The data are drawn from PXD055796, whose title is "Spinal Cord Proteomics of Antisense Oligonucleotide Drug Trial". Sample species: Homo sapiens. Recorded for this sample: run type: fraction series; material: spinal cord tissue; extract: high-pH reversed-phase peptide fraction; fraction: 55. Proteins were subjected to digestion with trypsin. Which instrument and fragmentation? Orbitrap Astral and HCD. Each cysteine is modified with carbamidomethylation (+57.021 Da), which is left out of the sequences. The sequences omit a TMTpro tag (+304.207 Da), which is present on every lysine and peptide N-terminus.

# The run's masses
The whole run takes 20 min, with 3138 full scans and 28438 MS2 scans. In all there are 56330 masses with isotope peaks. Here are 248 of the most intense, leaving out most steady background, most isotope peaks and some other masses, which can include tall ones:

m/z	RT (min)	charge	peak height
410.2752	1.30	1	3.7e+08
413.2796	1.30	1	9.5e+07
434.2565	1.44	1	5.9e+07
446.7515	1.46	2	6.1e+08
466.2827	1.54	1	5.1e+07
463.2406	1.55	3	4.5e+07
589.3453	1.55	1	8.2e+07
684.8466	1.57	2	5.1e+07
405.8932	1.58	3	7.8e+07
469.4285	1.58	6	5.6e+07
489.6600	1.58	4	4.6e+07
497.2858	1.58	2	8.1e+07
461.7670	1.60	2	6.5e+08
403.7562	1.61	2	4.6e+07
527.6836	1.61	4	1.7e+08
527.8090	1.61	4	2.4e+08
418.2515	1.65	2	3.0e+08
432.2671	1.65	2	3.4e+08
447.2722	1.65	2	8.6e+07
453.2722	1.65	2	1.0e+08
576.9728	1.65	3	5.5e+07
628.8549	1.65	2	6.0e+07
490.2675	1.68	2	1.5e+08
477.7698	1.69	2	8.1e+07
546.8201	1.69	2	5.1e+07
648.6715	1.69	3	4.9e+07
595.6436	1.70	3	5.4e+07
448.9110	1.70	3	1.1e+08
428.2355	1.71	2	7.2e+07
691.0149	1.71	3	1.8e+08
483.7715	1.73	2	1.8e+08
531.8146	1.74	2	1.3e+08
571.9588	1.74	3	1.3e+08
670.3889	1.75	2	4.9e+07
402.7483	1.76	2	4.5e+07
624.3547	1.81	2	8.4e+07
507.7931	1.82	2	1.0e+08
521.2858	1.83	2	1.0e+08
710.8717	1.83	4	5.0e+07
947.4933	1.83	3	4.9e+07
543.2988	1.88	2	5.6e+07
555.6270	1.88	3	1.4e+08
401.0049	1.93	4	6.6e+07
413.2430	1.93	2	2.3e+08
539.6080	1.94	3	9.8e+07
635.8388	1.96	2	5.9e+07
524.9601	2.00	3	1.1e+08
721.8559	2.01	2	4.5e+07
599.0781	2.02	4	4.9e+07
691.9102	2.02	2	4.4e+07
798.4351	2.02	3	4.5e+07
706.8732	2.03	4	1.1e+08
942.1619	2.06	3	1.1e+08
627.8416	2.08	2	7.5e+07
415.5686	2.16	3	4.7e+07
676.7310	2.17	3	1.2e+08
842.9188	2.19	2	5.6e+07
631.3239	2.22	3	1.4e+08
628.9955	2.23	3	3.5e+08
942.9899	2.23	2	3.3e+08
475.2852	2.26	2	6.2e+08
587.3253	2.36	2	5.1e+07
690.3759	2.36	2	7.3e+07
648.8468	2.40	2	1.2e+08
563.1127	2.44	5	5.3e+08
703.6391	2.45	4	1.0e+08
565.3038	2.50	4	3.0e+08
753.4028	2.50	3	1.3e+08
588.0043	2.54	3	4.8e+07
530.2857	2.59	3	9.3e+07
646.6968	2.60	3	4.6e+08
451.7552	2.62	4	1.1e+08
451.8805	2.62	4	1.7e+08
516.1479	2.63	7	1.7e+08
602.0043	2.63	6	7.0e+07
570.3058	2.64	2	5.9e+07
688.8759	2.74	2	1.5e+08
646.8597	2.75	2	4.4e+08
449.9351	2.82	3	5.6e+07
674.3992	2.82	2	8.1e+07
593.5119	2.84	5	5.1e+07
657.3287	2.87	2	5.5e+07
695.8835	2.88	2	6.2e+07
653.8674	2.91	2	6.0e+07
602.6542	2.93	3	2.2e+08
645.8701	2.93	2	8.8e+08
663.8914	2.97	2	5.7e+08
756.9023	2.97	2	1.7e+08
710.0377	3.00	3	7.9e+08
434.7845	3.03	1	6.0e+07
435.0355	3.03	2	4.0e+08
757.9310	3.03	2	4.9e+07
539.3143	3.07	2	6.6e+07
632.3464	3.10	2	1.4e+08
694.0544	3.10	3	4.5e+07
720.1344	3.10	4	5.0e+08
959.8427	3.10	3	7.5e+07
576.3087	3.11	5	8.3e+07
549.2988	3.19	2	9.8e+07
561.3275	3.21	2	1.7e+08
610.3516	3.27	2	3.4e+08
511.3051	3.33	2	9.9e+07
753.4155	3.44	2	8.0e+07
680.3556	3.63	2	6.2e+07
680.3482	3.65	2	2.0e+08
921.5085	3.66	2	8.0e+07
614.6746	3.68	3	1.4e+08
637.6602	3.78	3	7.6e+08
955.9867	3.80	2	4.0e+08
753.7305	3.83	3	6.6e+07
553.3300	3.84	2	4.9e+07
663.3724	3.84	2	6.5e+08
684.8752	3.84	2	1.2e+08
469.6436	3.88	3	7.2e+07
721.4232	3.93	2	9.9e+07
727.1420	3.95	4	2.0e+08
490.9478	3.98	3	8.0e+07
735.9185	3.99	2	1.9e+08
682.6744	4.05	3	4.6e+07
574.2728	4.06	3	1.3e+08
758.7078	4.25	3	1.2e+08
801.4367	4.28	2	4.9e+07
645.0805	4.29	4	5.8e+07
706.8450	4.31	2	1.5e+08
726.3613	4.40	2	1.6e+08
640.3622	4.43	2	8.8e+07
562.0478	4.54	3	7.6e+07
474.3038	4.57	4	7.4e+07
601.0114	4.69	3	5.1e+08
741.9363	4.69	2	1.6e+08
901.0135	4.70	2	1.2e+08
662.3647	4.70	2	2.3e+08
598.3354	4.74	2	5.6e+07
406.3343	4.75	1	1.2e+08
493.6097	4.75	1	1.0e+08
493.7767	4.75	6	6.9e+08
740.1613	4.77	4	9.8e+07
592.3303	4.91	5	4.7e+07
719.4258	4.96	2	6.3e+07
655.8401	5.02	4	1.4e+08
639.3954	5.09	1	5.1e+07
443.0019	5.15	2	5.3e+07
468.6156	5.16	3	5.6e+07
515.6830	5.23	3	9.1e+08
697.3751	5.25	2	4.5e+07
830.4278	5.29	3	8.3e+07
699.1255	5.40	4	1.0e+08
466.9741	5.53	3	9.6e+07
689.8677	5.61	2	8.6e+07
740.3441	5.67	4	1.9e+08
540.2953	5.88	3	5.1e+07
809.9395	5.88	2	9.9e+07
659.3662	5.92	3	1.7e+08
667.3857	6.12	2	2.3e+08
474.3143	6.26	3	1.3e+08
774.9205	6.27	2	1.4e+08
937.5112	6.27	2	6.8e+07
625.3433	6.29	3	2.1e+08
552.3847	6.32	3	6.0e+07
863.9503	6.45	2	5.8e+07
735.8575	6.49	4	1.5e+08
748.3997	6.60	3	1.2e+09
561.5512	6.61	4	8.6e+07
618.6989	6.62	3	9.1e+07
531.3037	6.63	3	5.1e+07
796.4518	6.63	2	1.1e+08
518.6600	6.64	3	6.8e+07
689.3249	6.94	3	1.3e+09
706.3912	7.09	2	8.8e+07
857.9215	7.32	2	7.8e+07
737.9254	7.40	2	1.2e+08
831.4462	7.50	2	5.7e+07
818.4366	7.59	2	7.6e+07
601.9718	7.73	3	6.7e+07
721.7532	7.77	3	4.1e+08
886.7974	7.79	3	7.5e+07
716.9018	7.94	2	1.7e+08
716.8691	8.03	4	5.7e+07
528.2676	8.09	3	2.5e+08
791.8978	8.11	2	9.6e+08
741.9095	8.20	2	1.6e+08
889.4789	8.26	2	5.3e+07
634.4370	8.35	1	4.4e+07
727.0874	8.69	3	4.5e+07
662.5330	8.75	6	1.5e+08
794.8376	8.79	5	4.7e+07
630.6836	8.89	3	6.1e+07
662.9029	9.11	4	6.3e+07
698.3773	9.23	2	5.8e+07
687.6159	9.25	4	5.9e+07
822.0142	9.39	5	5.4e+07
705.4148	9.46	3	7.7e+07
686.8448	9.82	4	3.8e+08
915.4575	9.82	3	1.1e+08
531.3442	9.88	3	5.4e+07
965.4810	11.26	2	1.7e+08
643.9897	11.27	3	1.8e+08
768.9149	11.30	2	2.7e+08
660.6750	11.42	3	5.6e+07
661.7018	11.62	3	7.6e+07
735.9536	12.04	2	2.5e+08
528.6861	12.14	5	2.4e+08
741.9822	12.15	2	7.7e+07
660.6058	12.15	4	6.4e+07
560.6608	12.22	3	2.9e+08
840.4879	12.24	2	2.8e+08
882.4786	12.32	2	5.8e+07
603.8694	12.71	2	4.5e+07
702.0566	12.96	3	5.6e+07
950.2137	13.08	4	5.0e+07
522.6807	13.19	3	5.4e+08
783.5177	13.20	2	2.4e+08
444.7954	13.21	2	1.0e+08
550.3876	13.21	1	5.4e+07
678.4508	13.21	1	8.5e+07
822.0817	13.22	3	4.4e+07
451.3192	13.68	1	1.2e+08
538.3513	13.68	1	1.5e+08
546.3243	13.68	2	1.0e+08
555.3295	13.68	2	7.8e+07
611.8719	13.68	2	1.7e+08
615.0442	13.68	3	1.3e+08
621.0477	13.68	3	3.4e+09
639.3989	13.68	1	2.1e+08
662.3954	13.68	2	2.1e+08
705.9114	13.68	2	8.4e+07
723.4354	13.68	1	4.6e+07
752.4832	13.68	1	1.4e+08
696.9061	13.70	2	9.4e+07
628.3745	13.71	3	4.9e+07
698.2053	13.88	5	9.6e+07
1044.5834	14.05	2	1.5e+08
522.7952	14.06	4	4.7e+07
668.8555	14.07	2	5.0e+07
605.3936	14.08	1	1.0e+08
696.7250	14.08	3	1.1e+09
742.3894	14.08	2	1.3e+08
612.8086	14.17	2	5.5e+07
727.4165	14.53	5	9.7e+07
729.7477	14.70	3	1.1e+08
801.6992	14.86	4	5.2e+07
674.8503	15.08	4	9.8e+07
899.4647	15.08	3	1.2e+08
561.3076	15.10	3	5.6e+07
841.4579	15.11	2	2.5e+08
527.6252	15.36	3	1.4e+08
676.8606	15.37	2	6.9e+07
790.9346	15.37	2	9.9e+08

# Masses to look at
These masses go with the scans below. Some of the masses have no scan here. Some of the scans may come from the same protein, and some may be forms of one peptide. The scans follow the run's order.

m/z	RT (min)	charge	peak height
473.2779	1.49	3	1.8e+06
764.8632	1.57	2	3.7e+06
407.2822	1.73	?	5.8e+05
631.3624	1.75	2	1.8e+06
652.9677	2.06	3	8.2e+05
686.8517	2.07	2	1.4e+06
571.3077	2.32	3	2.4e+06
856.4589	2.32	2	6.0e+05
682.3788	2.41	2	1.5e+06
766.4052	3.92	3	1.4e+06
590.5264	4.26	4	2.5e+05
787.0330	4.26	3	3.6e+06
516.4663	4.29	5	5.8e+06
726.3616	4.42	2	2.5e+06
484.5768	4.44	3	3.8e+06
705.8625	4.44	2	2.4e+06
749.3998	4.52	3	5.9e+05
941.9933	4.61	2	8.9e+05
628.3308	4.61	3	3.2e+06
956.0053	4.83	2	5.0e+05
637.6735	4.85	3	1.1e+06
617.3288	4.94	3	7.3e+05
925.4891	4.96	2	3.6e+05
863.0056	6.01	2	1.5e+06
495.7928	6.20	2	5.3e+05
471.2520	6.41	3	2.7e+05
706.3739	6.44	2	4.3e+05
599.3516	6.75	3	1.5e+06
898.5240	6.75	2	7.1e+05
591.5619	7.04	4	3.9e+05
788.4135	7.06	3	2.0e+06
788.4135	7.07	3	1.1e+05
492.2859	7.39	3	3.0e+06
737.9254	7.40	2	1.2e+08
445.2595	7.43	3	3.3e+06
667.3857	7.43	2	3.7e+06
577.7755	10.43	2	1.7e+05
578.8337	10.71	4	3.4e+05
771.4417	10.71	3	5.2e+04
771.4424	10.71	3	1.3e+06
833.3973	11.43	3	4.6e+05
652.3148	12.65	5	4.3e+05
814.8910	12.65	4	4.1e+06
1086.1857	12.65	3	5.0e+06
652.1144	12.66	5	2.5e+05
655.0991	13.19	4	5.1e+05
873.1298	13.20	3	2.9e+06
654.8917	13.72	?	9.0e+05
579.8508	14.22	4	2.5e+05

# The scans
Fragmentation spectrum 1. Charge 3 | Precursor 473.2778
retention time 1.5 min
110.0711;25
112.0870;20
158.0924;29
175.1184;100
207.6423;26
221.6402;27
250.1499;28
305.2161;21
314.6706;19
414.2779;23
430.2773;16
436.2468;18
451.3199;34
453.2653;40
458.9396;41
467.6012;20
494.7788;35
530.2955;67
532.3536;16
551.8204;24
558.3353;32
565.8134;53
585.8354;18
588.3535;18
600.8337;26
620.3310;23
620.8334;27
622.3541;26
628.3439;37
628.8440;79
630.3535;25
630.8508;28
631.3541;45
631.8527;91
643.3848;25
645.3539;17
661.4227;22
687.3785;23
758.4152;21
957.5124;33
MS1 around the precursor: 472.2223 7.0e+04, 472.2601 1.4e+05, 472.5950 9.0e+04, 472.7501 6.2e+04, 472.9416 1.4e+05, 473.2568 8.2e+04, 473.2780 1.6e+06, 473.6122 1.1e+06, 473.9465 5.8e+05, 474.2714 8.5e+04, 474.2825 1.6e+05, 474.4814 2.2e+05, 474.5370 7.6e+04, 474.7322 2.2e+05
Likeliest peptide: RAQAEQAALR
Match probability: 99%
Source protein: Plectin (PLEC, Q15149)
Annotation:
- y1, 175.12
- y4, 430.28
- y5, 558.34
- y6, 687.38
- y7, 758.42
- y9, 957.51
- b2, 532.35
- b6^2+, 494.78
- b7^2+, 530.30
- b8^2+, 565.81
- b9^2+, 622.35
- y1-17, 158.09
- b3-17, 643.38
- p-17^3+, 467.60
- immonium R-17, 112.09
- cleaved tag, 305.22

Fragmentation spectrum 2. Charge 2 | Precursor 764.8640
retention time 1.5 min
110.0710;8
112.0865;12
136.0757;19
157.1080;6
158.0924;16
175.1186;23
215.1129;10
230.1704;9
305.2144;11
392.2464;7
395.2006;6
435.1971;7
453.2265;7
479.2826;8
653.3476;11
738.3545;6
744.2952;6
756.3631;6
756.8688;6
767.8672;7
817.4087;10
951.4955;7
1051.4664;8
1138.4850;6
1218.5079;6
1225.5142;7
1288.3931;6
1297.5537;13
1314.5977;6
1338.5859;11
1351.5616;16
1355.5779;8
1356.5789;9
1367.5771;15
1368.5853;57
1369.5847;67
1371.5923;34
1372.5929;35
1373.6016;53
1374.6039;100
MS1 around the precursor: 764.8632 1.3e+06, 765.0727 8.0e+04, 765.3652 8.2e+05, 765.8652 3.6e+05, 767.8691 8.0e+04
Likeliest peptide: SSSSYSSSGYGR
Match probability: 80%
Other candidates: another sequence or form, 20%
Source protein: Plectin (PLEC, Q15149), if the peptide is right
Annotation:
- y1, 175.12
- y3, 395.20
- b1, 392.25
- b2, 479.28
- b4, 653.35
- y1-18, 157.11
- y1-17, 158.09
- y2-17, 215.11
- y4-17, 435.20
- p-17^2+, 756.36
- immonium R-17, 112.09
- immonium Y, 136.08
- cleaved tag, 305.21
- p-17^2+ 13C, 756.87

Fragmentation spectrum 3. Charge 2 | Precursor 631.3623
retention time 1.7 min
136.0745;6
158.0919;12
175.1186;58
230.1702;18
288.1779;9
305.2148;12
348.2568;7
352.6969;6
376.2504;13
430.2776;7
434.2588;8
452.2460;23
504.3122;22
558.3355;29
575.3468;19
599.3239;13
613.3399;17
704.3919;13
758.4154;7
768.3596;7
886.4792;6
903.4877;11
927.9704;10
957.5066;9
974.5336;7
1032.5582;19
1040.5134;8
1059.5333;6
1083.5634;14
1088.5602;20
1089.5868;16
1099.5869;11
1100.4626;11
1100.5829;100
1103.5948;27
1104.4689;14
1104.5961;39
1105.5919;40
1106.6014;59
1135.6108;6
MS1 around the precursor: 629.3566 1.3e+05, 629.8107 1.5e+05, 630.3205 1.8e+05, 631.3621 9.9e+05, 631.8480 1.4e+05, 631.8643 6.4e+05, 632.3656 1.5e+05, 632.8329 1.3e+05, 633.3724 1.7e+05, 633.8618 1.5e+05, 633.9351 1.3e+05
Relative to scan 1, the neutral mass is about 156.10 Da lighter. Recurring here: scan 1's y1, y4, y5 and y7. Shifted by that mass: that scan's b2 to 376.25 (b1 here).
Likeliest peptide: AQAEQAALR
Match probability: 99%
Source protein: Plectin (PLEC, Q15149)
Annotation:
- y1, 175.12
- y4, 430.28
- y5, 558.34
- y7, 758.42
- y8, 886.48
- b1, 376.25
- b2, 504.31
- b3, 575.35
- b4, 704.39
- b6, 903.49
- b7, 974.53
- y1-17, 158.09
- b7-17, 957.51
- a1, 348.26
- cleaved tag, 305.21

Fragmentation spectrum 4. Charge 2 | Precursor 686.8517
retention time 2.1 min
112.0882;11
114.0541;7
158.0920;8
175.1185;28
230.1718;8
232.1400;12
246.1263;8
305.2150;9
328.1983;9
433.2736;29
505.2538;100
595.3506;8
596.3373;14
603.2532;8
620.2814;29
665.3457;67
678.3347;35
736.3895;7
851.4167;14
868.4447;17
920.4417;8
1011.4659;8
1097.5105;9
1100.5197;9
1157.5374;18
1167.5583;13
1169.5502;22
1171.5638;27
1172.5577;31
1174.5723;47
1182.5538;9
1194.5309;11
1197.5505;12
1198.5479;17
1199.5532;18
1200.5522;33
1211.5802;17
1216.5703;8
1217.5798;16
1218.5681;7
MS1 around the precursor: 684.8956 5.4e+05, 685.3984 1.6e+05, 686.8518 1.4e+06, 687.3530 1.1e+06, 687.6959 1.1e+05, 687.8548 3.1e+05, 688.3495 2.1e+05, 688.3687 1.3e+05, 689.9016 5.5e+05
Likeliest peptide: GAYR[+0.9840]DCLGR
Match probability: 90%
Source protein: Plectin (PLEC, Q15149)
Annotation:
- y1, 175.12
- y2, 232.14
- y4, 505.25
- y5, 620.28
- y8, 1011.47
- b2, 433.27
- b3, 596.34
- b5, 868.44
- y1-17, 158.09
- y3-17, 328.20
- y5-17, 603.25
- b4-17, 736.39
- b5-17, 851.42
- p-17^2+, 678.33
- immonium R-17, 112.09
- cleaved tag, 305.22

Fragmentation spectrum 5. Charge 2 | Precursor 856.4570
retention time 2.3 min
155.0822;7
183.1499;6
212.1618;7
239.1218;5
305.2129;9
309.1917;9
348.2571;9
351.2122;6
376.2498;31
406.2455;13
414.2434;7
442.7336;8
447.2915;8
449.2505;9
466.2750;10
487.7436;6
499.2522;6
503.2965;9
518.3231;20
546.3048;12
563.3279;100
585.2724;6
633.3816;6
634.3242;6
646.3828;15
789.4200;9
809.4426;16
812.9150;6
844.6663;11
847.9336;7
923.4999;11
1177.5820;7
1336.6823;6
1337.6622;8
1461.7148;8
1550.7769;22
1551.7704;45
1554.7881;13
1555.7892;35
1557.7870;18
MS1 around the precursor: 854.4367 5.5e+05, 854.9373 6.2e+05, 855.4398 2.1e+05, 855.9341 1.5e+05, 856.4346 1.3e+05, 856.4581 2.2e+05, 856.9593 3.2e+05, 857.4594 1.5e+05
Likeliest peptide: AAAQYNPEPPPPR
Match probability: 99%
Source protein: Calpain small subunit 1 (CAPNS1, P04632)
Annotation:
- y4, 466.28
- y5, 563.33
- y7, 789.42
- b1, 376.25
- b2, 447.29
- b3, 518.32
- b4, 646.38
- b5, 809.44
- y3-18, 351.21
- y4-17, 449.25
- y5-17, 546.30
- a1, 348.26
- p-17^2+, 847.93
- cleaved tag, 305.21

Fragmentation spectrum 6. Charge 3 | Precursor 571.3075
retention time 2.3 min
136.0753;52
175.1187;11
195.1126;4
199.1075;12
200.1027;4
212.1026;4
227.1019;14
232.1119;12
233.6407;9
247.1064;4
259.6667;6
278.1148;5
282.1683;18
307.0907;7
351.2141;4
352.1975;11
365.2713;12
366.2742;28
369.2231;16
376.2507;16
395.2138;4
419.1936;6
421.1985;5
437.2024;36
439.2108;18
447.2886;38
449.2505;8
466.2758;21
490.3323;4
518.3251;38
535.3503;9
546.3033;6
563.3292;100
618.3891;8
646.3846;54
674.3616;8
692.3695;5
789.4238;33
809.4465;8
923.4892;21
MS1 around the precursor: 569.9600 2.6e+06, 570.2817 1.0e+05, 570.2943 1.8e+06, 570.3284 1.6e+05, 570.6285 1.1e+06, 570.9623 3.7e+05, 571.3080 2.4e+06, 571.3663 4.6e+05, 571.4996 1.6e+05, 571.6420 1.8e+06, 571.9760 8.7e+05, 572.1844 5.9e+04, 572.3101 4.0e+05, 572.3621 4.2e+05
The same neutral mass as scan 5, in a different charge state and at about the same time. Recurring here: scan 5's b1, b2, b3, b4, b5, y4, y5 and y7.
Likeliest peptide: AAAQYNPEPPPPR
Match probability: 99%
Source protein: Calpain small subunit 1 (CAPNS1, P04632)
Annotation:
- y1, 175.12
- y3, 369.22
- y4, 466.28
- y4^2+, 233.64
- y5, 563.33
- y5^2+, 282.17
- y6, 692.37
- y7, 789.42
- y7^2+, 395.21
- b1, 376.25
- b2, 447.29
- b3, 518.33
- b4, 646.38
- b5, 809.45
- b6, 923.49
- y3-18, 351.21
- y3-17, 352.20
- y4-17, 449.25
- y5-17, 546.30
- y6-18, 674.36
- a3, 490.33
- a4, 618.39
- int PP, 195.11
- int PE-28, 199.11
- int AQ, 200.10
- int NP, 212.10
- int PE, 227.10
- int YN, 278.11
- immonium Y, 136.08

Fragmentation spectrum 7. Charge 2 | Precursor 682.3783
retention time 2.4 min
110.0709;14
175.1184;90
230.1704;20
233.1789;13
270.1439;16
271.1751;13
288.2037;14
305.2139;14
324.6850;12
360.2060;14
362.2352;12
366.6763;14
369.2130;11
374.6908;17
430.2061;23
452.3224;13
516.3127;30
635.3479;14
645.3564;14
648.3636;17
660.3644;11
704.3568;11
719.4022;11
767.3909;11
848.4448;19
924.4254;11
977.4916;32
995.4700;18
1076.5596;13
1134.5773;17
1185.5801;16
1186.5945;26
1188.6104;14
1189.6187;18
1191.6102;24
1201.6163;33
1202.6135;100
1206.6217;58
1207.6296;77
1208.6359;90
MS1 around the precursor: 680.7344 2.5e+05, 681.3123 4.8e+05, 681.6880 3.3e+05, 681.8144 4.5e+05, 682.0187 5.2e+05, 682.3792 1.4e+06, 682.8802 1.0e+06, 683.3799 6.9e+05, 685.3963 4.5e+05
Likeliest peptide: GTQGAEEVLR
Match probability: 99%
Source protein: Plectin (PLEC, Q15149)
Annotation:
- y1, 175.12
- y2, 288.20
- y4, 516.31
- y5, 645.36
- b1, 362.24
- b4, 648.36
- b5, 719.40
- b6, 848.44
- b7, 977.49
- b8, 1076.56
- y2-17, 271.18
- cleaved tag, 305.21

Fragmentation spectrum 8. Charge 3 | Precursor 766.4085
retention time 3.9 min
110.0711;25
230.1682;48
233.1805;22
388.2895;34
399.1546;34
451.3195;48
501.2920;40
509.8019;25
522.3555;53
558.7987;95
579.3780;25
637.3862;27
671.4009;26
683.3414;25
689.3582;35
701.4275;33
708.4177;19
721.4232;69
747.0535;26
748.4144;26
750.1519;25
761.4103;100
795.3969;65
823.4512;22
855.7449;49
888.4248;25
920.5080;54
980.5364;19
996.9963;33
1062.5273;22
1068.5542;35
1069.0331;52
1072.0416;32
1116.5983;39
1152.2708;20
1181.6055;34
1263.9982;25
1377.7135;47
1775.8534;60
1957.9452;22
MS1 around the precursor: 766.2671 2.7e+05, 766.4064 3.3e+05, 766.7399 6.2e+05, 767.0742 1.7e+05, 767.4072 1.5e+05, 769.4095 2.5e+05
Likeliest peptide: GTVRPAN[+0.9840]DFNPDADAK
Match probability: 95%
Source protein: Annexin A6 (ANXA6, P08133)
Annotation:
- y1, 451.32
- y2, 522.36
- y3, 637.39
- y4, 708.42
- y5, 823.45
- y6, 920.51
- y8, 1181.61
- b7^2+, 501.29
- b8, 1116.60
- b8^2+, 558.80
- b10, 1377.71
- b10^2+, 689.36
- b12^2+, 795.40
- b14, 1775.85
- b14^2+, 888.42
- b4-17, 701.43
- int PAN[+0.9840]D, 399.15

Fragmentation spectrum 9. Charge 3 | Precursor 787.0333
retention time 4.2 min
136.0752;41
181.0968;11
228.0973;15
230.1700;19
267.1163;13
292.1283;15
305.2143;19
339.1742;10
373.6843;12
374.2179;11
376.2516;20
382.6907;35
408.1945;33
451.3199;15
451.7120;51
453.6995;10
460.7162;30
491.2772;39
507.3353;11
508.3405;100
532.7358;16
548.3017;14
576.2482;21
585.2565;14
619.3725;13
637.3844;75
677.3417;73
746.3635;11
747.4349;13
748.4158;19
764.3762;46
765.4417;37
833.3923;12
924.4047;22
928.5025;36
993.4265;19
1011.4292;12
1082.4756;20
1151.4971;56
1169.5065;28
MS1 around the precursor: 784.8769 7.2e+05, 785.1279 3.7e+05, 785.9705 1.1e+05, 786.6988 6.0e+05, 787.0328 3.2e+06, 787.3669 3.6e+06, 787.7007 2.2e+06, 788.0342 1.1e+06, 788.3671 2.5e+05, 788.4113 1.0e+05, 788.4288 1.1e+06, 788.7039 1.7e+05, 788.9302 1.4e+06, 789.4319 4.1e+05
Likeliest peptide: ADGESCSASMMYQEGK
Match probability: 99%
Source protein: Antithrombin-III (SERPINC1, P01008)
Annotation:
- y1, 451.32
- y2, 508.34
- y3, 637.38
- y4, 765.44
- y5, 928.50
- b1, 376.25
- b2, 491.28
- b3, 548.30
- b4, 677.34
- b5, 764.38
- b6, 924.40
- b7, 1011.43
- b8, 1082.48
- b9, 1169.51
- y3-18, 619.37
- y4-18, 747.43
- y4-17, 748.42
- y4-18^2+, 374.22
- b5-18, 746.36
- b7-18, 993.43
- b9-18, 1151.50
- int YQ, 292.13
- immonium Y, 136.08
- cleaved tag, 305.21

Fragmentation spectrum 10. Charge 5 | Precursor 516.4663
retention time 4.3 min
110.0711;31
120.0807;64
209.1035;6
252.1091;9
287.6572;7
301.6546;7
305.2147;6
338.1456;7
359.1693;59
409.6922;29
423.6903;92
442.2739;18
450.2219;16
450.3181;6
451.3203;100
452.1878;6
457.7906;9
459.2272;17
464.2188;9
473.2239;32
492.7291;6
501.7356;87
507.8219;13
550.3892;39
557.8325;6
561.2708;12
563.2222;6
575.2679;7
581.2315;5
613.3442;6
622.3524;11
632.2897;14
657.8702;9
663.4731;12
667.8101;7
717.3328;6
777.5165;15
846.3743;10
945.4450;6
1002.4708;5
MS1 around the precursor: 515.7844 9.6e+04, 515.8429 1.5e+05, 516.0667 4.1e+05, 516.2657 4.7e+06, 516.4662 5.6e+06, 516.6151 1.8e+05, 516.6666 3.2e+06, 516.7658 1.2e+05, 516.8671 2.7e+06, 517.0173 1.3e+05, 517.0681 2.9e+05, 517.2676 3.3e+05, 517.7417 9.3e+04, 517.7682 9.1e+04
Likeliest peptide: HCDEVGFNAEEAHNIVK with an M+1 precursor
Match probability: 99%
Source protein: Dynein light chain Tctex-type 3 (DYNLT3, P51808)
Annotation:
- y1, 451.32
- y2, 550.39
- y3, 663.47
- y4, 777.52
- y5^2+, 457.79
- y7^2+, 557.83
- y8^2+, 622.35
- y9^2+, 657.87
- b1, 442.27
- b2^2+, 301.65
- b3, 717.33
- b3^2+, 359.17
- b4, 846.37
- b4^2+, 423.69
- b5, 945.45
- b5^2+, 473.22
- b6, 1002.47
- b6^2+, 501.74
- b7^2+, 575.27
- b8^2+, 632.29
- b9^2+, 667.81
- y8-18^2+, 613.34
- b5-18^2+, 464.22
- b6-18^2+, 492.73
- int AH, 209.10
- int HN, 252.11
- int EAH, 338.15
- int EAHN, 452.19
- immonium H, 110.07
- immonium F, 120.08
- cleaved tag, 305.21

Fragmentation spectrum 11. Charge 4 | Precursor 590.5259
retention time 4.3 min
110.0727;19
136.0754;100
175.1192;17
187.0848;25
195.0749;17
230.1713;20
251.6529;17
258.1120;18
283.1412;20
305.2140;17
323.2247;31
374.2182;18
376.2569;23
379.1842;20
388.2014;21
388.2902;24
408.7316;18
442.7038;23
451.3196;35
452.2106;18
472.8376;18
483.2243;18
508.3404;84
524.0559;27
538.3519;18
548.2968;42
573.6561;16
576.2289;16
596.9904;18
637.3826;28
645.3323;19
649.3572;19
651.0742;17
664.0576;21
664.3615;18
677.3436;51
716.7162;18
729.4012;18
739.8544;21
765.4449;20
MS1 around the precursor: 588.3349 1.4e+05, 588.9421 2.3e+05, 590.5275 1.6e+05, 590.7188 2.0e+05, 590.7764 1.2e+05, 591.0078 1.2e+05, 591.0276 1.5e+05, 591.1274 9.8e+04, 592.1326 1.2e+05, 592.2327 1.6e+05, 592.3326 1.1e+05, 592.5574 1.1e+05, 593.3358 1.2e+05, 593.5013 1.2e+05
Same neutral mass as scan 9, in a different charge state and at about the same time. Recurring here: that scan's b1, b3, b4, y1, y2, y3 and y4.
Likeliest peptide: ADGESCSASMMYQEGK
Match probability: 90%
Source protein: Antithrombin-III (SERPINC1, P01008)
Annotation:
- y1, 451.32
- y2, 508.34
- y3, 637.38
- y4, 765.44
- b1, 376.26
- b3, 548.30
- b4, 677.34
- y4-18^2+, 374.22
- immonium Y, 136.08
- cleaved tag, 305.21

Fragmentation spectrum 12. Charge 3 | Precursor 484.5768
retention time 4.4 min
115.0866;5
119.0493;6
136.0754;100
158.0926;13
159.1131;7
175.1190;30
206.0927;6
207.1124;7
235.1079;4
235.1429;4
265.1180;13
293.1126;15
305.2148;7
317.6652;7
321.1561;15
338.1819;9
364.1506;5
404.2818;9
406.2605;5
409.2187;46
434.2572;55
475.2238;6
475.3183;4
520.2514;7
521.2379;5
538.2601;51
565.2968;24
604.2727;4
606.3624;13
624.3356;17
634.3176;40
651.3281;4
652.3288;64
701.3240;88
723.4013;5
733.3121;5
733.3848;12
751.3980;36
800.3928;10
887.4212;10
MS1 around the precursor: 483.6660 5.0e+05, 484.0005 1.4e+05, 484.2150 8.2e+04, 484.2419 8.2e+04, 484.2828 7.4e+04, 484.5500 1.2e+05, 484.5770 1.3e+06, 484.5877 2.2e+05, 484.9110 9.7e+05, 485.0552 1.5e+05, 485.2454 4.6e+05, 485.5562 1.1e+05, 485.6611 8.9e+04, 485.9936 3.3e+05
Likeliest peptide: EMSVYEAYR
Match probability: 99%
Source protein: Plectin (PLEC, Q15149)
Annotation:
- y1, 175.12
- y2, 338.18
- y3, 409.22
- y4, 538.26
- y5, 701.32
- y6, 800.39
- y7, 887.42
- b1, 434.26
- b2, 565.30
- b3, 652.33
- b4, 751.40
- y1-17, 158.09
- y2-17, 321.16
- y4-18, 520.25
- y4-17, 521.24
- b3-18, 634.32
- b4-18, 733.38
- a1, 406.26
- a3, 624.34
- a4, 723.40
- int AY-28, 207.11
- int AY, 235.11
- int YE-28, 265.12
- int YE, 293.11
- int YEA, 364.15
- immonium Y, 136.08
- cleaved tag, 305.21

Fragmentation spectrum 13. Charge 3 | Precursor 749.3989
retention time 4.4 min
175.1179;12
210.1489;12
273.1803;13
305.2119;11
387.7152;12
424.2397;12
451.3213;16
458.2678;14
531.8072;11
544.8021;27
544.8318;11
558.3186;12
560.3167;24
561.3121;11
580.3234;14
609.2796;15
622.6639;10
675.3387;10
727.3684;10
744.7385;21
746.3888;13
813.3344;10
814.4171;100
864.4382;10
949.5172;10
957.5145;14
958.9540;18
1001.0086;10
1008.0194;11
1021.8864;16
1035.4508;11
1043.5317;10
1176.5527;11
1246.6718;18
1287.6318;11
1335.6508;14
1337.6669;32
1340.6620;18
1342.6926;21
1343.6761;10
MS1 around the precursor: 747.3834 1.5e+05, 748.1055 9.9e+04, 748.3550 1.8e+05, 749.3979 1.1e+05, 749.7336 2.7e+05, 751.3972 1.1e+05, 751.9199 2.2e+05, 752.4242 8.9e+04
Likeliest peptide: RQEQIQ[+0.9840]AMPLADSQAVR
Match probability: 35%
Other candidates: RQ[+0.9840]EQIQAMPLADSQAVR, 25%; RQEQ[+0.9840]IQAMPLADSQAVR, 20%; another sequence or form, 20%
Source protein: Plectin (PLEC, Q15149), if the peptide is right
Annotation (first sequence):
- y1, 175.12
- y5, 560.32
- y6, 675.34
- y7, 746.39
- y12, 1287.63
- b6^2+, 544.80
- b7^2+, 580.32
- cleaved tag, 305.21

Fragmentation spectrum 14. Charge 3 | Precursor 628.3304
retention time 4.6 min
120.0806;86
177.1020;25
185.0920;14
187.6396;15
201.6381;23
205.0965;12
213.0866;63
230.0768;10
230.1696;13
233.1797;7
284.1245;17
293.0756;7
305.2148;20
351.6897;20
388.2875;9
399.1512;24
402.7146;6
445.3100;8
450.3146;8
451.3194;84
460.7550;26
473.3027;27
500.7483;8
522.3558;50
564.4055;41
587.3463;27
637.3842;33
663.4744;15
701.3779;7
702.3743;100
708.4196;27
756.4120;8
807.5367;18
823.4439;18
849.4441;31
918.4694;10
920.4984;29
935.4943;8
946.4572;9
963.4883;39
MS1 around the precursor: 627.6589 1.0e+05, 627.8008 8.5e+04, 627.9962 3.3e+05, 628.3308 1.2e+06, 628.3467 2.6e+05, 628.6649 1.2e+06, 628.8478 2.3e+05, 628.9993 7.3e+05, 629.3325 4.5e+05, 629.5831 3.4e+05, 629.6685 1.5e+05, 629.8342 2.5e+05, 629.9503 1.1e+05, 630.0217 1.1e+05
Against scan 8, this peptide measures about 414.23 Da lighter. Recurring here: that scan's y1, y2, y3, y4, y5 and y6. Moved by the same mass: scan 8's b8 to 702.37 (b4 here), b10 to 963.49 (b6 here).
Likeliest peptide: PANDFNPDADAK
Match probability: 99%
Source protein: Annexin A6 (ANXA6, P08133)
Annotation:
- y1, 451.32
- y2, 522.36
- y3, 637.38
- y4, 708.42
- y5, 823.44
- y6, 920.50
- y6^2+, 460.76
- b2, 473.30
- b3, 587.35
- b4, 702.37
- b5, 849.44
- b6, 963.49
- b6-17, 946.46
- a2, 445.31
- a6, 935.49
- int PD-28, 185.09
- int PD, 213.09
- int ND, 230.08
- int PDA, 284.12
- int PDAD, 399.15
- immonium F, 120.08
- cleaved tag, 305.21

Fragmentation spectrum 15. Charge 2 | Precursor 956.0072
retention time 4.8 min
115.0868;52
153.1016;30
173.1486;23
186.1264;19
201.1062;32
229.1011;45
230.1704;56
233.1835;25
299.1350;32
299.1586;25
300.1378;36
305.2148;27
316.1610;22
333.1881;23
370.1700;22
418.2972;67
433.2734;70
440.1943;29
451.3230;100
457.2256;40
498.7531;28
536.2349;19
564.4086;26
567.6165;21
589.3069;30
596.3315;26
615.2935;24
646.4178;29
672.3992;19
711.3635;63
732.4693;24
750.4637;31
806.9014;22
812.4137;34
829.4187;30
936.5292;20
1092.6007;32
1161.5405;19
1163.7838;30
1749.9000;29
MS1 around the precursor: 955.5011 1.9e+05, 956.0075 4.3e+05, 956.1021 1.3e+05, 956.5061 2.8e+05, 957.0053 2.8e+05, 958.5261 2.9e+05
Likeliest peptide: QYDTYGEEGLK
Match probability: 99%
Source protein: DnaJ homolog subfamily B member 11 (DNAJB11, Q9UBS4)
Annotation:
- y1, 451.32
- y2, 564.41
- y4, 750.46
- y6, 936.53
- b1, 433.27
- b2, 596.33
- b3, 711.36
- b4, 812.41
- b7, 1161.54
- y4-18, 732.47
- cleaved tag, 305.21

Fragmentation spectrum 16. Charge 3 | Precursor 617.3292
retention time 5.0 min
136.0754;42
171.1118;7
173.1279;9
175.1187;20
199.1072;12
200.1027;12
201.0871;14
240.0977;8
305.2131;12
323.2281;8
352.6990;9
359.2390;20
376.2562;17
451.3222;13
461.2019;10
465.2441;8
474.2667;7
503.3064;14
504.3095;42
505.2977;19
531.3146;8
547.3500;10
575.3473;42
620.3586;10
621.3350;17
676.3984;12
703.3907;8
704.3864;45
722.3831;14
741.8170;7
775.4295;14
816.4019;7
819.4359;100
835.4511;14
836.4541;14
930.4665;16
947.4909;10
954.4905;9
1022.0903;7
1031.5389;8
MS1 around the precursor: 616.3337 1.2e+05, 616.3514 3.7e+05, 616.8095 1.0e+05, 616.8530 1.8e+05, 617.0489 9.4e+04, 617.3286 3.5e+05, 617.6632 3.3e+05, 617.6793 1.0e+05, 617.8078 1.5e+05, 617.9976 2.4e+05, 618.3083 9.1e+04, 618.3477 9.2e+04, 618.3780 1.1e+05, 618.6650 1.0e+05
Likeliest peptide: AQAEAQQPTFDALR
Match probability: 99%
Source protein: Plectin (PLEC, Q15149)
Annotation:
- y1, 175.12
- y3, 359.24
- y4, 474.27
- y5, 621.34
- y6, 722.38
- y7, 819.44
- y8, 947.49
- b2, 504.31
- b3, 575.35
- b4, 704.39
- b5, 775.43
- b7, 1031.54
- y8-17, 930.47
- y8-18^2+, 465.24
- a3, 547.35
- a4, 676.40
- int PT-28, 171.11
- int PT, 199.11
- int QA, 200.10
- int AE, 201.09
- int PTFD, 461.20
- cleaved tag, 305.21

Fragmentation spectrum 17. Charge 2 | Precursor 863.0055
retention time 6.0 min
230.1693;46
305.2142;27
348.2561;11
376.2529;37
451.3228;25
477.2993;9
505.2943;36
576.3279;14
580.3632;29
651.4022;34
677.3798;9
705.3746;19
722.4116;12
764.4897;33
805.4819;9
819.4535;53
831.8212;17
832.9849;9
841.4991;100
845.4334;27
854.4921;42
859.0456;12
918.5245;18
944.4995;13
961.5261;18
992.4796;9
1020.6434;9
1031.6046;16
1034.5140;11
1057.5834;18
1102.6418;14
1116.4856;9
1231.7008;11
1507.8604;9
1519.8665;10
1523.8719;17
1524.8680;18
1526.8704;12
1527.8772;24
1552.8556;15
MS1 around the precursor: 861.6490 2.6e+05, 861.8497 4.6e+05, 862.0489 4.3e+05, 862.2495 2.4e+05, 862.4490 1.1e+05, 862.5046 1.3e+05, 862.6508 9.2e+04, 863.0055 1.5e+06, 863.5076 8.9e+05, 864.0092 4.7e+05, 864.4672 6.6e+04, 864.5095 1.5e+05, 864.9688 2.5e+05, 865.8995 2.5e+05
Likeliest peptide: AEAER[+0.9840]VLAEK
Match probability: 85%
Other candidates: another sequence or form, 15%
Source protein: Plectin (PLEC, Q15149)
Annotation:
- y1, 451.32
- y2, 580.36
- y3, 651.40
- y4, 764.49
- y6, 1020.64
- b1, 376.25
- b2, 505.29
- b3, 576.33
- b4, 705.37
- b6, 961.53
- b5-17, 845.43
- b6-17, 944.50
- b7-17, 1057.58
- a1, 348.26
- a2, 477.30
- a4, 677.38
- p-17^2+, 854.49
- cleaved tag, 305.21

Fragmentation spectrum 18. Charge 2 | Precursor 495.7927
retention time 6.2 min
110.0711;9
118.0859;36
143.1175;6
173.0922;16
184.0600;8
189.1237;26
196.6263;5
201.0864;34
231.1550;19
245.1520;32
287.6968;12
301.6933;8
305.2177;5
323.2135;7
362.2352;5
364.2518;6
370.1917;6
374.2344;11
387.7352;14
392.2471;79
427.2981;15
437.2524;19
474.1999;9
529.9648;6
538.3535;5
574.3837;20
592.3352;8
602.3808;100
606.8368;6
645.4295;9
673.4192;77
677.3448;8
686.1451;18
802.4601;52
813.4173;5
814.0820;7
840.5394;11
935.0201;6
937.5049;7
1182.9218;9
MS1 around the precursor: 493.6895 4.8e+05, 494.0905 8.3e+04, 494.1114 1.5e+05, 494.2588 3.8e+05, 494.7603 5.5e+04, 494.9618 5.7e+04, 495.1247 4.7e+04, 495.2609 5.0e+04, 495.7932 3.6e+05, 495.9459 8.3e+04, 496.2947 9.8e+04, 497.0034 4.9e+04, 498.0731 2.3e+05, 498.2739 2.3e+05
Likeliest peptide: SPIAEAV
Match probability: 98%
Source protein: Low molecular weight phosphotyrosine protein phosphatase (ACP1, P24666)
Annotation:
- y1, 118.09
- y2, 189.12
- b1, 392.25
- b3, 602.38
- b4, 673.42
- b5, 802.46
- a1, 364.25
- a3, 574.38
- int AE-28, 173.09
- int AE, 201.09

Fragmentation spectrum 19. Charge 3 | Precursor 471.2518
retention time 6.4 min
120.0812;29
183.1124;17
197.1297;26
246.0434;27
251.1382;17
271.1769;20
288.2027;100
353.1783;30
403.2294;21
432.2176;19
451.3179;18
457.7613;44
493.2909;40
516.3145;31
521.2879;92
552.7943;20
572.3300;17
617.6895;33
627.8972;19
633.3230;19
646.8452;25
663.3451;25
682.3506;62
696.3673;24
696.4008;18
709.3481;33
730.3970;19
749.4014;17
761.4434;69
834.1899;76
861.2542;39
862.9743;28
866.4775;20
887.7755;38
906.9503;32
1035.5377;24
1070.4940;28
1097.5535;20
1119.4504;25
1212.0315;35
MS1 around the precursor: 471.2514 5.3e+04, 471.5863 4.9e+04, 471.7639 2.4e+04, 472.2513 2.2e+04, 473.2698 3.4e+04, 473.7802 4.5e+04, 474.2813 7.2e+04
Likeliest peptide: SELDM[+15.9949]LDIR
Match probability: 99%
Source protein: Annexin A6 (ANXA6, P08133)
Annotation:
- y2, 288.20
- y3, 403.23
- y4, 516.31
- y5, 663.35
- b2, 521.29
- b4, 749.40
- y2-17, 271.18
- a2, 493.29

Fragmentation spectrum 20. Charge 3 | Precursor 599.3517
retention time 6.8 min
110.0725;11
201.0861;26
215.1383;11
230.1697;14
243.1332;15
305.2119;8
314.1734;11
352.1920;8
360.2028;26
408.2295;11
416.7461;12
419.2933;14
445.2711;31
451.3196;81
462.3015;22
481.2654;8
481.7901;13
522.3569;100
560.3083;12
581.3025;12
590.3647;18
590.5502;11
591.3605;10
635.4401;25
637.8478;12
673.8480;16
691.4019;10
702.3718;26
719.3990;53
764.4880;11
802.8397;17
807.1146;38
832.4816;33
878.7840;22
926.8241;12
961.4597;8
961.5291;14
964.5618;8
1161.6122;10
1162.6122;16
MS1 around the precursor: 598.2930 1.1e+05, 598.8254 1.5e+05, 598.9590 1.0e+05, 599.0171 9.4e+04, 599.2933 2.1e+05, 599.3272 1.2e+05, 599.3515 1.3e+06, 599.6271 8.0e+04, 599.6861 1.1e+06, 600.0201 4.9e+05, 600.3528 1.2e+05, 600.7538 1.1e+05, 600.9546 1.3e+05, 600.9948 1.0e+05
Likeliest peptide: R[+0.9840]QELEAELAK
Match probability: 85%
Other candidates: another sequence or form, 15%
Source protein: Plectin (PLEC, Q15149)
Annotation:
- y1, 451.32
- y2, 522.36
- y3, 635.44
- y4, 764.49
- y6, 964.56
- b1, 462.30
- b2, 590.36
- b3, 719.40
- b3^2+, 360.20
- b4, 832.48
- b4^2+, 416.75
- b5, 961.53
- b5^2+, 481.27
- b7, 1161.61
- b7^2+, 581.30
- b8^2+, 637.85
- b3-17, 702.37
- b4-17^2+, 408.23
- a3, 691.40
- int EA, 201.09
- int EL-28, 215.14
- int EL, 243.13
- int LEA, 314.17
- cleaved tag, 305.21

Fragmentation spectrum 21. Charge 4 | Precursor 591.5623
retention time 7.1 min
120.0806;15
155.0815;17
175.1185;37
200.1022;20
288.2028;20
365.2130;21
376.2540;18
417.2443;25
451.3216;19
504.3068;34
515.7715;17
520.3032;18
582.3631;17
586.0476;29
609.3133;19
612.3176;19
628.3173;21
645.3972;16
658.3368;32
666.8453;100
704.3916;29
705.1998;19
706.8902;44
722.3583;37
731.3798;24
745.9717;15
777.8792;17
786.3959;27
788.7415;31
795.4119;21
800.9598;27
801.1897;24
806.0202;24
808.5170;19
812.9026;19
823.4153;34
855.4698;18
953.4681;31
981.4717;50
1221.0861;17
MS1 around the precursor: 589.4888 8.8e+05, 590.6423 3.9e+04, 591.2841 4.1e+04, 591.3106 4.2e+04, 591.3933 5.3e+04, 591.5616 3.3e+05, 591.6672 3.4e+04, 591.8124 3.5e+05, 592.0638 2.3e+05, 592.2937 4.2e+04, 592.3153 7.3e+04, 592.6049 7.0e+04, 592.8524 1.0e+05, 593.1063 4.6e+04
Relative to scan 16, this peptide measures about 513.25 Da heavier. Recurring here: that scan's b2, b4 and y1.
Likeliest peptide: AQAEAQQPTFDALRDELR
Match probability: 90%
Source protein: Plectin (PLEC, Q15149)
Annotation:
- y1, 175.12
- y2, 288.20
- y3, 417.24
- y11^2+, 666.85
- b1, 376.25
- b2, 504.31
- b4, 704.39
- y7-17, 855.47
- y10-18^2+, 609.31
- y11-17^2+, 658.34
- y12-17^2+, 722.36
- y13-17^2+, 786.40
- immonium F, 120.08

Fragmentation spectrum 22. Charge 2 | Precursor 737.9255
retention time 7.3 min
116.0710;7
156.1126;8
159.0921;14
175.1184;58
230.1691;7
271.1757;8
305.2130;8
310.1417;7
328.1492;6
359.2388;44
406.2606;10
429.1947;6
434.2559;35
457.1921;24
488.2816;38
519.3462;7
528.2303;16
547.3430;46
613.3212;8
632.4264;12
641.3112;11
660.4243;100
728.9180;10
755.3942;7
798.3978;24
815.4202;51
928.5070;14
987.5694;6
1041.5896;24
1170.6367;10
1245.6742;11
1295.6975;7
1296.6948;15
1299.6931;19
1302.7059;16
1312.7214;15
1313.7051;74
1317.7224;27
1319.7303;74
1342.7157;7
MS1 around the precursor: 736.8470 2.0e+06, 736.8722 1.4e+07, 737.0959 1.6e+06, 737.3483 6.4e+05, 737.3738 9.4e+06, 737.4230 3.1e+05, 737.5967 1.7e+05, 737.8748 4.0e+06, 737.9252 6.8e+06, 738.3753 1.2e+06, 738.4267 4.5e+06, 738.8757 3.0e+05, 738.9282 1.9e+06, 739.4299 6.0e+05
Likeliest peptide: ELIPTEEALR
Match probability: 99%
Source protein: Plectin (PLEC, Q15149)
Annotation:
- y1, 175.12
- y3, 359.24
- y4, 488.28
- y7, 815.42
- y8, 928.51
- y9, 1041.59
- b1, 434.26
- b2, 547.34
- b3, 660.42
- b6, 987.57
- y2-17, 271.18
- y7-17, 798.40
- a1, 406.26
- a2, 519.35
- a3, 632.43
- p-18^2+, 728.92
- int PTE-18, 310.14
- int PTE, 328.15
- int PTEE, 457.19
- int PTEEA, 528.23
- int PTEEAL, 641.31
- cleaved tag, 305.21

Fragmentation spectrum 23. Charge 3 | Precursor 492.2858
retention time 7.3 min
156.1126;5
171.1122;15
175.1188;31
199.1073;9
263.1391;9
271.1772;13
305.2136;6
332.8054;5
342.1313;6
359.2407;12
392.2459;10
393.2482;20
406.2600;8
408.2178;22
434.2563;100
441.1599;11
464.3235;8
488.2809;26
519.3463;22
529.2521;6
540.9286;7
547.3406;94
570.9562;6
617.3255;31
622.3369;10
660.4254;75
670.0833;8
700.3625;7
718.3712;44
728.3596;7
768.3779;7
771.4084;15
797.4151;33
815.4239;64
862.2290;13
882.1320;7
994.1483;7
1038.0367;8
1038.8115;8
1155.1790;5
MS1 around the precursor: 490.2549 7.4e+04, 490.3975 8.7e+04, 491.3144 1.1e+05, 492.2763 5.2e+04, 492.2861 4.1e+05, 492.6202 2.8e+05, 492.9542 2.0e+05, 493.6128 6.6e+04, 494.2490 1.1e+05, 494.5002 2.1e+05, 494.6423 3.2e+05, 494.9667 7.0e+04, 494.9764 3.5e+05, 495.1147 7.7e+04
Same neutral mass as scan 22, at another charge and at about the same time. The peaks in common include scan 22's b1, b2, b3, y1, y3, y4 and y7.
Likeliest peptide: ELIPTEEALR
Match probability: 99%
Source protein: Plectin (PLEC, Q15149)
Annotation:
- y1, 175.12
- y3, 359.24
- y4, 488.28
- y5, 617.33
- y6, 718.37
- y7, 815.42
- y7^2+, 408.22
- b1, 434.26
- b2, 547.34
- b3, 660.43
- y2-17, 271.18
- y6-18, 700.36
- y7-18, 797.42
- a1, 406.26
- a2, 519.35
- int PT-28, 171.11
- int PT, 199.11
- cleaved tag, 305.21

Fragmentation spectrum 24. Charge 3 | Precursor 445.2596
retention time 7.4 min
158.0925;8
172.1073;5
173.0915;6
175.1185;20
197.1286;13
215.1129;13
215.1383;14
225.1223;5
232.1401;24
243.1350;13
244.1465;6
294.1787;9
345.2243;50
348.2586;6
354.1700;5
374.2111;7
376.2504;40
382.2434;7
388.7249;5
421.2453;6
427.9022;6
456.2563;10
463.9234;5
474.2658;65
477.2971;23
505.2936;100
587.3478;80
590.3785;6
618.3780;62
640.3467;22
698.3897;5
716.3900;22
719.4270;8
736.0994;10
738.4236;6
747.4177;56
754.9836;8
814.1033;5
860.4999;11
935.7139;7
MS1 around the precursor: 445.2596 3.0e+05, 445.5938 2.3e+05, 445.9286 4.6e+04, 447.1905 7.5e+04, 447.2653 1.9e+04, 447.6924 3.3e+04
Likeliest peptide: AELELELGR
Match probability: 99%
Source protein: Plectin (PLEC, Q15149)
Annotation:
- y1, 175.12
- y2, 232.14
- y3, 345.22
- y4, 474.27
- y5, 587.35
- y5^2+, 294.18
- y6, 716.39
- b1, 376.25
- b2, 505.29
- b3, 618.38
- b4, 747.42
- b5, 860.50
- y1-17, 158.09
- y2-17, 215.11
- y4-18, 456.26
- a1, 348.26
- a2, 477.30
- a3, 590.38
- a4, 719.43
- int EL-28, 215.14
- int EL-18, 225.12
- int EL, 243.14

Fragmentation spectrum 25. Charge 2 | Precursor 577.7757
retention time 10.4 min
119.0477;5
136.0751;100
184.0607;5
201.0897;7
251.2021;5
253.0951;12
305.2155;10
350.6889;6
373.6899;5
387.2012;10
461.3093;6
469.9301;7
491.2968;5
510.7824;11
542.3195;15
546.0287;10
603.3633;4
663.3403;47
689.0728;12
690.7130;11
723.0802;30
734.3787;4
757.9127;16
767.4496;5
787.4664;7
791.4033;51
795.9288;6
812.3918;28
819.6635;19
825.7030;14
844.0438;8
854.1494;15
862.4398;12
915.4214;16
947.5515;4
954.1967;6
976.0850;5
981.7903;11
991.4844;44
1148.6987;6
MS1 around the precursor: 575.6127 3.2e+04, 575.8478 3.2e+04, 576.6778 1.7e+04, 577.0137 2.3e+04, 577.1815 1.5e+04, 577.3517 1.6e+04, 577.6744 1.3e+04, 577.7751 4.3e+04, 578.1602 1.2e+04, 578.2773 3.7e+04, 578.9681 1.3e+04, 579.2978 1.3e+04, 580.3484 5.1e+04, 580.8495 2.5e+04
Likeliest peptide: not identified

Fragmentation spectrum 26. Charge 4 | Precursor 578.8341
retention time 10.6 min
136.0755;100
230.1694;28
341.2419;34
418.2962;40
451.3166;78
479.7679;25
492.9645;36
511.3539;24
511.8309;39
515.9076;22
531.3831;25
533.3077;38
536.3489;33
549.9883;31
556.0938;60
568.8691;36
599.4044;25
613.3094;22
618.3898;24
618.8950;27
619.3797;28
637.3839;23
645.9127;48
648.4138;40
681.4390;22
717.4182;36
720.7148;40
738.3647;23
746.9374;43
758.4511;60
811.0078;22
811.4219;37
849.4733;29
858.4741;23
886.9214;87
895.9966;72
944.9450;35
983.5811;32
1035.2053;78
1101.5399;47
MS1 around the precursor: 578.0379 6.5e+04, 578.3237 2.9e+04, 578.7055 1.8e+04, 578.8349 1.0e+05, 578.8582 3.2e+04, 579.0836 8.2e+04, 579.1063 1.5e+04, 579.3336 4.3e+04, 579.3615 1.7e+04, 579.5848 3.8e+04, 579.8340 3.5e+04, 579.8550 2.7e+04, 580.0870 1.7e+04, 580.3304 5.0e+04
Likeliest peptide: LIVGLMRPPAYCDAK
Match probability: 99%
Source protein: Annexin A6 (ANXA6, P08133)
Annotation:
- y1, 451.32
- y3, 637.38
- y8^2+, 613.31
- b1, 418.30
- b2, 531.38
- b11^2+, 758.45
- immonium Y, 136.08

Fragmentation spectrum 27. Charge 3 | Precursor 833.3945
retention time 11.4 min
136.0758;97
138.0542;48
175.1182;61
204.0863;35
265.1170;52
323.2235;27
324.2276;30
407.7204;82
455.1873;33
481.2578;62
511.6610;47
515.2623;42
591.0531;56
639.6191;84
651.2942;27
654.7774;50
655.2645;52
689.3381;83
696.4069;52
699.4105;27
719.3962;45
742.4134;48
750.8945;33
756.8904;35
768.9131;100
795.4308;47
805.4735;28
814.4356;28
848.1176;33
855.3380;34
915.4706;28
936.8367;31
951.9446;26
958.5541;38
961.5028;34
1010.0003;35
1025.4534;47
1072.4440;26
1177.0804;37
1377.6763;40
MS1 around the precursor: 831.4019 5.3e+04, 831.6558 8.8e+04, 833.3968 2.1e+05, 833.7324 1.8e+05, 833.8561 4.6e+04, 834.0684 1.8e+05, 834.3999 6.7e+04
Likeliest peptide: GSIHDFPGFDPNQDAEALYT
Match probability: 75%
Other candidates: another sequence or form, 25%
Source protein: Annexin A6 (ANXA6, P08133), if the peptide is right
Annotation:
- y18^2+, 1025.45
- b4, 699.41
- b5, 814.44
- b5^2+, 407.72
- b6, 961.50
- b6^2+, 481.26
- b10, 1377.68
- b10^2+, 689.34
- b15^2+, 951.94
- y2-18, 265.12
- int DPNQ, 455.19
- int PNQDAE, 655.26
- immonium Y, 136.08

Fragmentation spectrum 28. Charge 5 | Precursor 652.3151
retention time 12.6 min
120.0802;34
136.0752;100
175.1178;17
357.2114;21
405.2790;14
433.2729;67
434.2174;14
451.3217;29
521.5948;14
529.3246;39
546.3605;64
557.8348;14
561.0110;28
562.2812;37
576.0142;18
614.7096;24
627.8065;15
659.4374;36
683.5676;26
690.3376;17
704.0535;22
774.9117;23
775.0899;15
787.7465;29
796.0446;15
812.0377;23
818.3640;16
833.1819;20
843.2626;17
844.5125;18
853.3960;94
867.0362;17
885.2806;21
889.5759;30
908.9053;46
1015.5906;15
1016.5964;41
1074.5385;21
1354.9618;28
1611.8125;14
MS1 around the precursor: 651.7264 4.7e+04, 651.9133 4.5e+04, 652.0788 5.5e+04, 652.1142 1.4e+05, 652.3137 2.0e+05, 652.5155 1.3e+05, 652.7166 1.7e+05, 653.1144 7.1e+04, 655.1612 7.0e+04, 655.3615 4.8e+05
Likeliest peptide: QLIIEDPYYGNDSDFETVYQQCVR with an M+1 precursor
Match probability: 90%
Source protein: Low molecular weight phosphotyrosine protein phosphatase (ACP1, P24666)
Annotation:
- y1, 175.12
- y3, 434.22
- y4, 562.28
- y5, 690.34
- y6, 853.40
- b1, 433.27
- b2, 546.36
- b3, 659.44
- b6, 1016.60
- b2-17, 529.32
- a1, 405.28
- immonium F, 120.08
- immonium Y, 136.08

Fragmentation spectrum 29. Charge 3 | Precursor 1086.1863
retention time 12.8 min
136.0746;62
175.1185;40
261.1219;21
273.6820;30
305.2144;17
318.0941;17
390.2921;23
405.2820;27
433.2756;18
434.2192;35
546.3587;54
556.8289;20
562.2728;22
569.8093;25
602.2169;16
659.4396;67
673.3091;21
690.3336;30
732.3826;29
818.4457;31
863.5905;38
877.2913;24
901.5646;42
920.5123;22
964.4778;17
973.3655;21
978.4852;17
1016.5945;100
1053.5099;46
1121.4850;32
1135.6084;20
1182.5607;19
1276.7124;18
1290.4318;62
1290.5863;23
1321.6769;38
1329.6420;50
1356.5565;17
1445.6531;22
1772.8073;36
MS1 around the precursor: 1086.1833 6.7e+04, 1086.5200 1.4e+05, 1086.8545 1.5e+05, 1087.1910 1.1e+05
Likeliest peptide: QLIIEDPYYGNDSDFETVYQQCVR
Match probability: 99%
Source protein: Low molecular weight phosphotyrosine protein phosphatase (ACP1, P24666)
Annotation:
- y1, 175.12
- y3, 434.22
- y4, 562.27
- y5, 690.33
- y8, 1053.51
- y9, 1182.56
- y10, 1329.64
- b1, 433.28
- b2, 546.36
- b3, 659.44
- b5, 901.56
- b6, 1016.59
- b8, 1276.71
- y5-17, 673.31
- a1, 405.28
- int PY, 261.12
- int DSD, 318.09
- immonium Y, 136.07
- cleaved tag, 305.21

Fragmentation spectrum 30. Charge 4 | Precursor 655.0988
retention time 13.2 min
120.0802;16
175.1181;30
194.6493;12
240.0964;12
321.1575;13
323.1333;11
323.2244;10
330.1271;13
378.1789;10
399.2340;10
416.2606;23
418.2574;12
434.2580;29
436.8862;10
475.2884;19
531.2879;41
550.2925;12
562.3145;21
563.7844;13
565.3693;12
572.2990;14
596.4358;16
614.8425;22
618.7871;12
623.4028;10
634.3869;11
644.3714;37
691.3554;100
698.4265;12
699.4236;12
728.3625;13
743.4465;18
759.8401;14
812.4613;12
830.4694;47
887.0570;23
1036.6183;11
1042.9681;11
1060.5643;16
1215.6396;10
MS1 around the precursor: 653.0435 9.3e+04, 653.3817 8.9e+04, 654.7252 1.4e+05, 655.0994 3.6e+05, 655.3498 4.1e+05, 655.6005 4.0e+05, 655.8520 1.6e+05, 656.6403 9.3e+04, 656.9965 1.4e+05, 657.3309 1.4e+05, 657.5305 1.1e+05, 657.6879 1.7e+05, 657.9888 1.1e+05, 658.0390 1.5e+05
Likeliest peptide: EQELQQTLQQEQSVLDQLR
Match probability: 99%
Source protein: Plectin (PLEC, Q15149)
Annotation:
- y1, 175.12
- y3, 416.26
- y4, 531.29
- y5, 644.37
- y6, 743.45
- y7, 830.47
- y10, 1215.64
- b1, 434.26
- b2, 562.31
- b3, 691.36
- b6, 1060.56
- y3-17, 399.23
- y7-18, 812.46

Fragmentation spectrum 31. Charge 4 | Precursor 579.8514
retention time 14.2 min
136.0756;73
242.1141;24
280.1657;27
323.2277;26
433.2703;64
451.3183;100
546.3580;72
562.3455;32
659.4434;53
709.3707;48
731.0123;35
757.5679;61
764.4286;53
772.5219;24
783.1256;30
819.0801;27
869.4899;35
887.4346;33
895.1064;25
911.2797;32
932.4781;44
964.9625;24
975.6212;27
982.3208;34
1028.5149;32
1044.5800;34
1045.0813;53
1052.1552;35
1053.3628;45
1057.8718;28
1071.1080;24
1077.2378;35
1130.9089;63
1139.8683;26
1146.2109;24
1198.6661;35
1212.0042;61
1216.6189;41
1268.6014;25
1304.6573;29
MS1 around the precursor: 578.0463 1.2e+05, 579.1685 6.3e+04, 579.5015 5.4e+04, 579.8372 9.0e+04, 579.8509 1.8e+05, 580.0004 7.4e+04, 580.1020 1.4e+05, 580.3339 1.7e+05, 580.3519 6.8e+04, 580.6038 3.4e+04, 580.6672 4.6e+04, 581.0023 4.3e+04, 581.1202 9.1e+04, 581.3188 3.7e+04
Likeliest peptide: QILLYSATFPLSVQK
Match probability: 90%
Source protein: Probable ATP-dependent RNA helicase DDX6 (DDX6, P26196)
Annotation:
- y1, 451.32
- y6, 975.62
- b1, 433.27
- b2, 546.36
- b3, 659.44
- b4, 772.52
- y2-17, 562.35
- y11-17^2+, 764.43
- immonium Y, 136.08

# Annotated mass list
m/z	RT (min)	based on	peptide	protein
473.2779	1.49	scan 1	RAQAEQAALR	PLEC
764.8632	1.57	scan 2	SSSSYSSSGYGR (uncertain)	PLEC, if the peptide is right
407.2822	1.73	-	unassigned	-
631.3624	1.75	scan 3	AQAEQAALR	PLEC
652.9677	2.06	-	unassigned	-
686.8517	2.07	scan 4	GAYR[+0.9840]DCLGR	PLEC
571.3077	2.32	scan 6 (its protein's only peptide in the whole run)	AAAQYNPEPPPPR	CAPNS1 (rests on one peptide)
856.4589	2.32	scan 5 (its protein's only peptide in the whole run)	AAAQYNPEPPPPR	CAPNS1 (rests on one peptide)
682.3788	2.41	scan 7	GTQGAEEVLR	PLEC
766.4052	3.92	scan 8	GTVRPAN[+0.9840]DFNPDADAK	ANXA6
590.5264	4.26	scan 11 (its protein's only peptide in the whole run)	ADGESCSASMMYQEGK	SERPINC1 (rests on one peptide)
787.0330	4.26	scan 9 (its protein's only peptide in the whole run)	ADGESCSASMMYQEGK	SERPINC1 (rests on one peptide)
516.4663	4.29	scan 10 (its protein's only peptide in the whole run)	HCDEVGFNAEEAHNIVK with an M+1 precursor	DYNLT3 (rests on one peptide)
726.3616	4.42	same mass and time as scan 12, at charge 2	EMSVYEAYR	PLEC
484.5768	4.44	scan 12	EMSVYEAYR	PLEC
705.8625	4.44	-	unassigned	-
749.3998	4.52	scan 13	RQEQIQ[+0.9840]AMPLADSQAVR (only a guess)	PLEC, if the peptide is right
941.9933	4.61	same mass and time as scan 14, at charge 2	PANDFNPDADAK	ANXA6
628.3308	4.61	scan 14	PANDFNPDADAK	ANXA6
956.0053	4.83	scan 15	QYDTYGEEGLK	DNAJB11
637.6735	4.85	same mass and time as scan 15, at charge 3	QYDTYGEEGLK	DNAJB11
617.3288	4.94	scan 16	AQAEAQQPTFDALR	PLEC
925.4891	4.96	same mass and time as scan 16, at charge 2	AQAEAQQPTFDALR	PLEC
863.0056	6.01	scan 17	AEAER[+0.9840]VLAEK	PLEC
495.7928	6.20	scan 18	SPIAEAV	ACP1
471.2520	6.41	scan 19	SELDM[+15.9949]LDIR	ANXA6
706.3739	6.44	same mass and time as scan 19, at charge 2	SELDM[+15.9949]LDIR	ANXA6
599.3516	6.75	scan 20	R[+0.9840]QELEAELAK	PLEC
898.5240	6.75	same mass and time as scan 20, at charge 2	R[+0.9840]QELEAELAK	PLEC
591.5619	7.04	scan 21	AQAEAQQPTFDALRDELR	PLEC
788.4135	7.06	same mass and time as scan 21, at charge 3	AQAEAQQPTFDALRDELR	PLEC
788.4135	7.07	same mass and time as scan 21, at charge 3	AQAEAQQPTFDALRDELR	PLEC
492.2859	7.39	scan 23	ELIPTEEALR	PLEC
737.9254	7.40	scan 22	ELIPTEEALR	PLEC
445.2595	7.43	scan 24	AELELELGR	PLEC
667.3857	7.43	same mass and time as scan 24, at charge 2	AELELELGR	PLEC
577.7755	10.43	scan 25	unassigned	-
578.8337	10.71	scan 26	LIVGLMRPPAYCDAK	ANXA6
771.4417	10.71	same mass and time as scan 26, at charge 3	LIVGLMRPPAYCDAK	ANXA6
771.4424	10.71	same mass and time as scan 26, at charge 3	LIVGLMRPPAYCDAK	ANXA6
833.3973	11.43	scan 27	GSIHDFPGFDPNQDAEALYT (uncertain)	ANXA6, if the peptide is right
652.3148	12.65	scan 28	QLIIEDPYYGNDSDFETVYQQCVR with an M+1 precursor	ACP1
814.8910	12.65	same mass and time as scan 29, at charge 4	QLIIEDPYYGNDSDFETVYQQCVR	ACP1
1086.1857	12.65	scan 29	QLIIEDPYYGNDSDFETVYQQCVR	ACP1
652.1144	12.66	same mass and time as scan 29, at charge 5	QLIIEDPYYGNDSDFETVYQQCVR	ACP1
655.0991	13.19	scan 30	EQELQQTLQQEQSVLDQLR	PLEC
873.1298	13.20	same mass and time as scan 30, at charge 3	EQELQQTLQQEQSVLDQLR	PLEC
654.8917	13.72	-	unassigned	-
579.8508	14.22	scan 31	QILLYSATFPLSVQK	DDX6

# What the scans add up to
- Scans 1, 3, 4, 7, 12, 16, 17, 20, 21, 22, 23, 24 and 30: 12 peptides of Plectin (PLEC, Q15149). These scans cover residues 725-733, 1234-1243, 1274-1291, 1887-1896, 1966-1975, 2079-2087, 2199-2217, 2286-2295, 3926-3935 and 4288-4296 of its 4684 residues. Scans 2 and 13 may belong here too.
- Scans 8, 14, 19 and 26: 4 peptides of Annexin A6 (ANXA6, P08133). These scans cover residues 85-99, 282-290 and 355-370 of its 673 residues. Scan 27 may belong here too.
- Scans 18, 28 and 29: 2 peptides of Low molecular weight phosphotyrosine protein phosphatase (ACP1, P24666). These scans cover residues 20-26 and 125-148 of its 158 residues.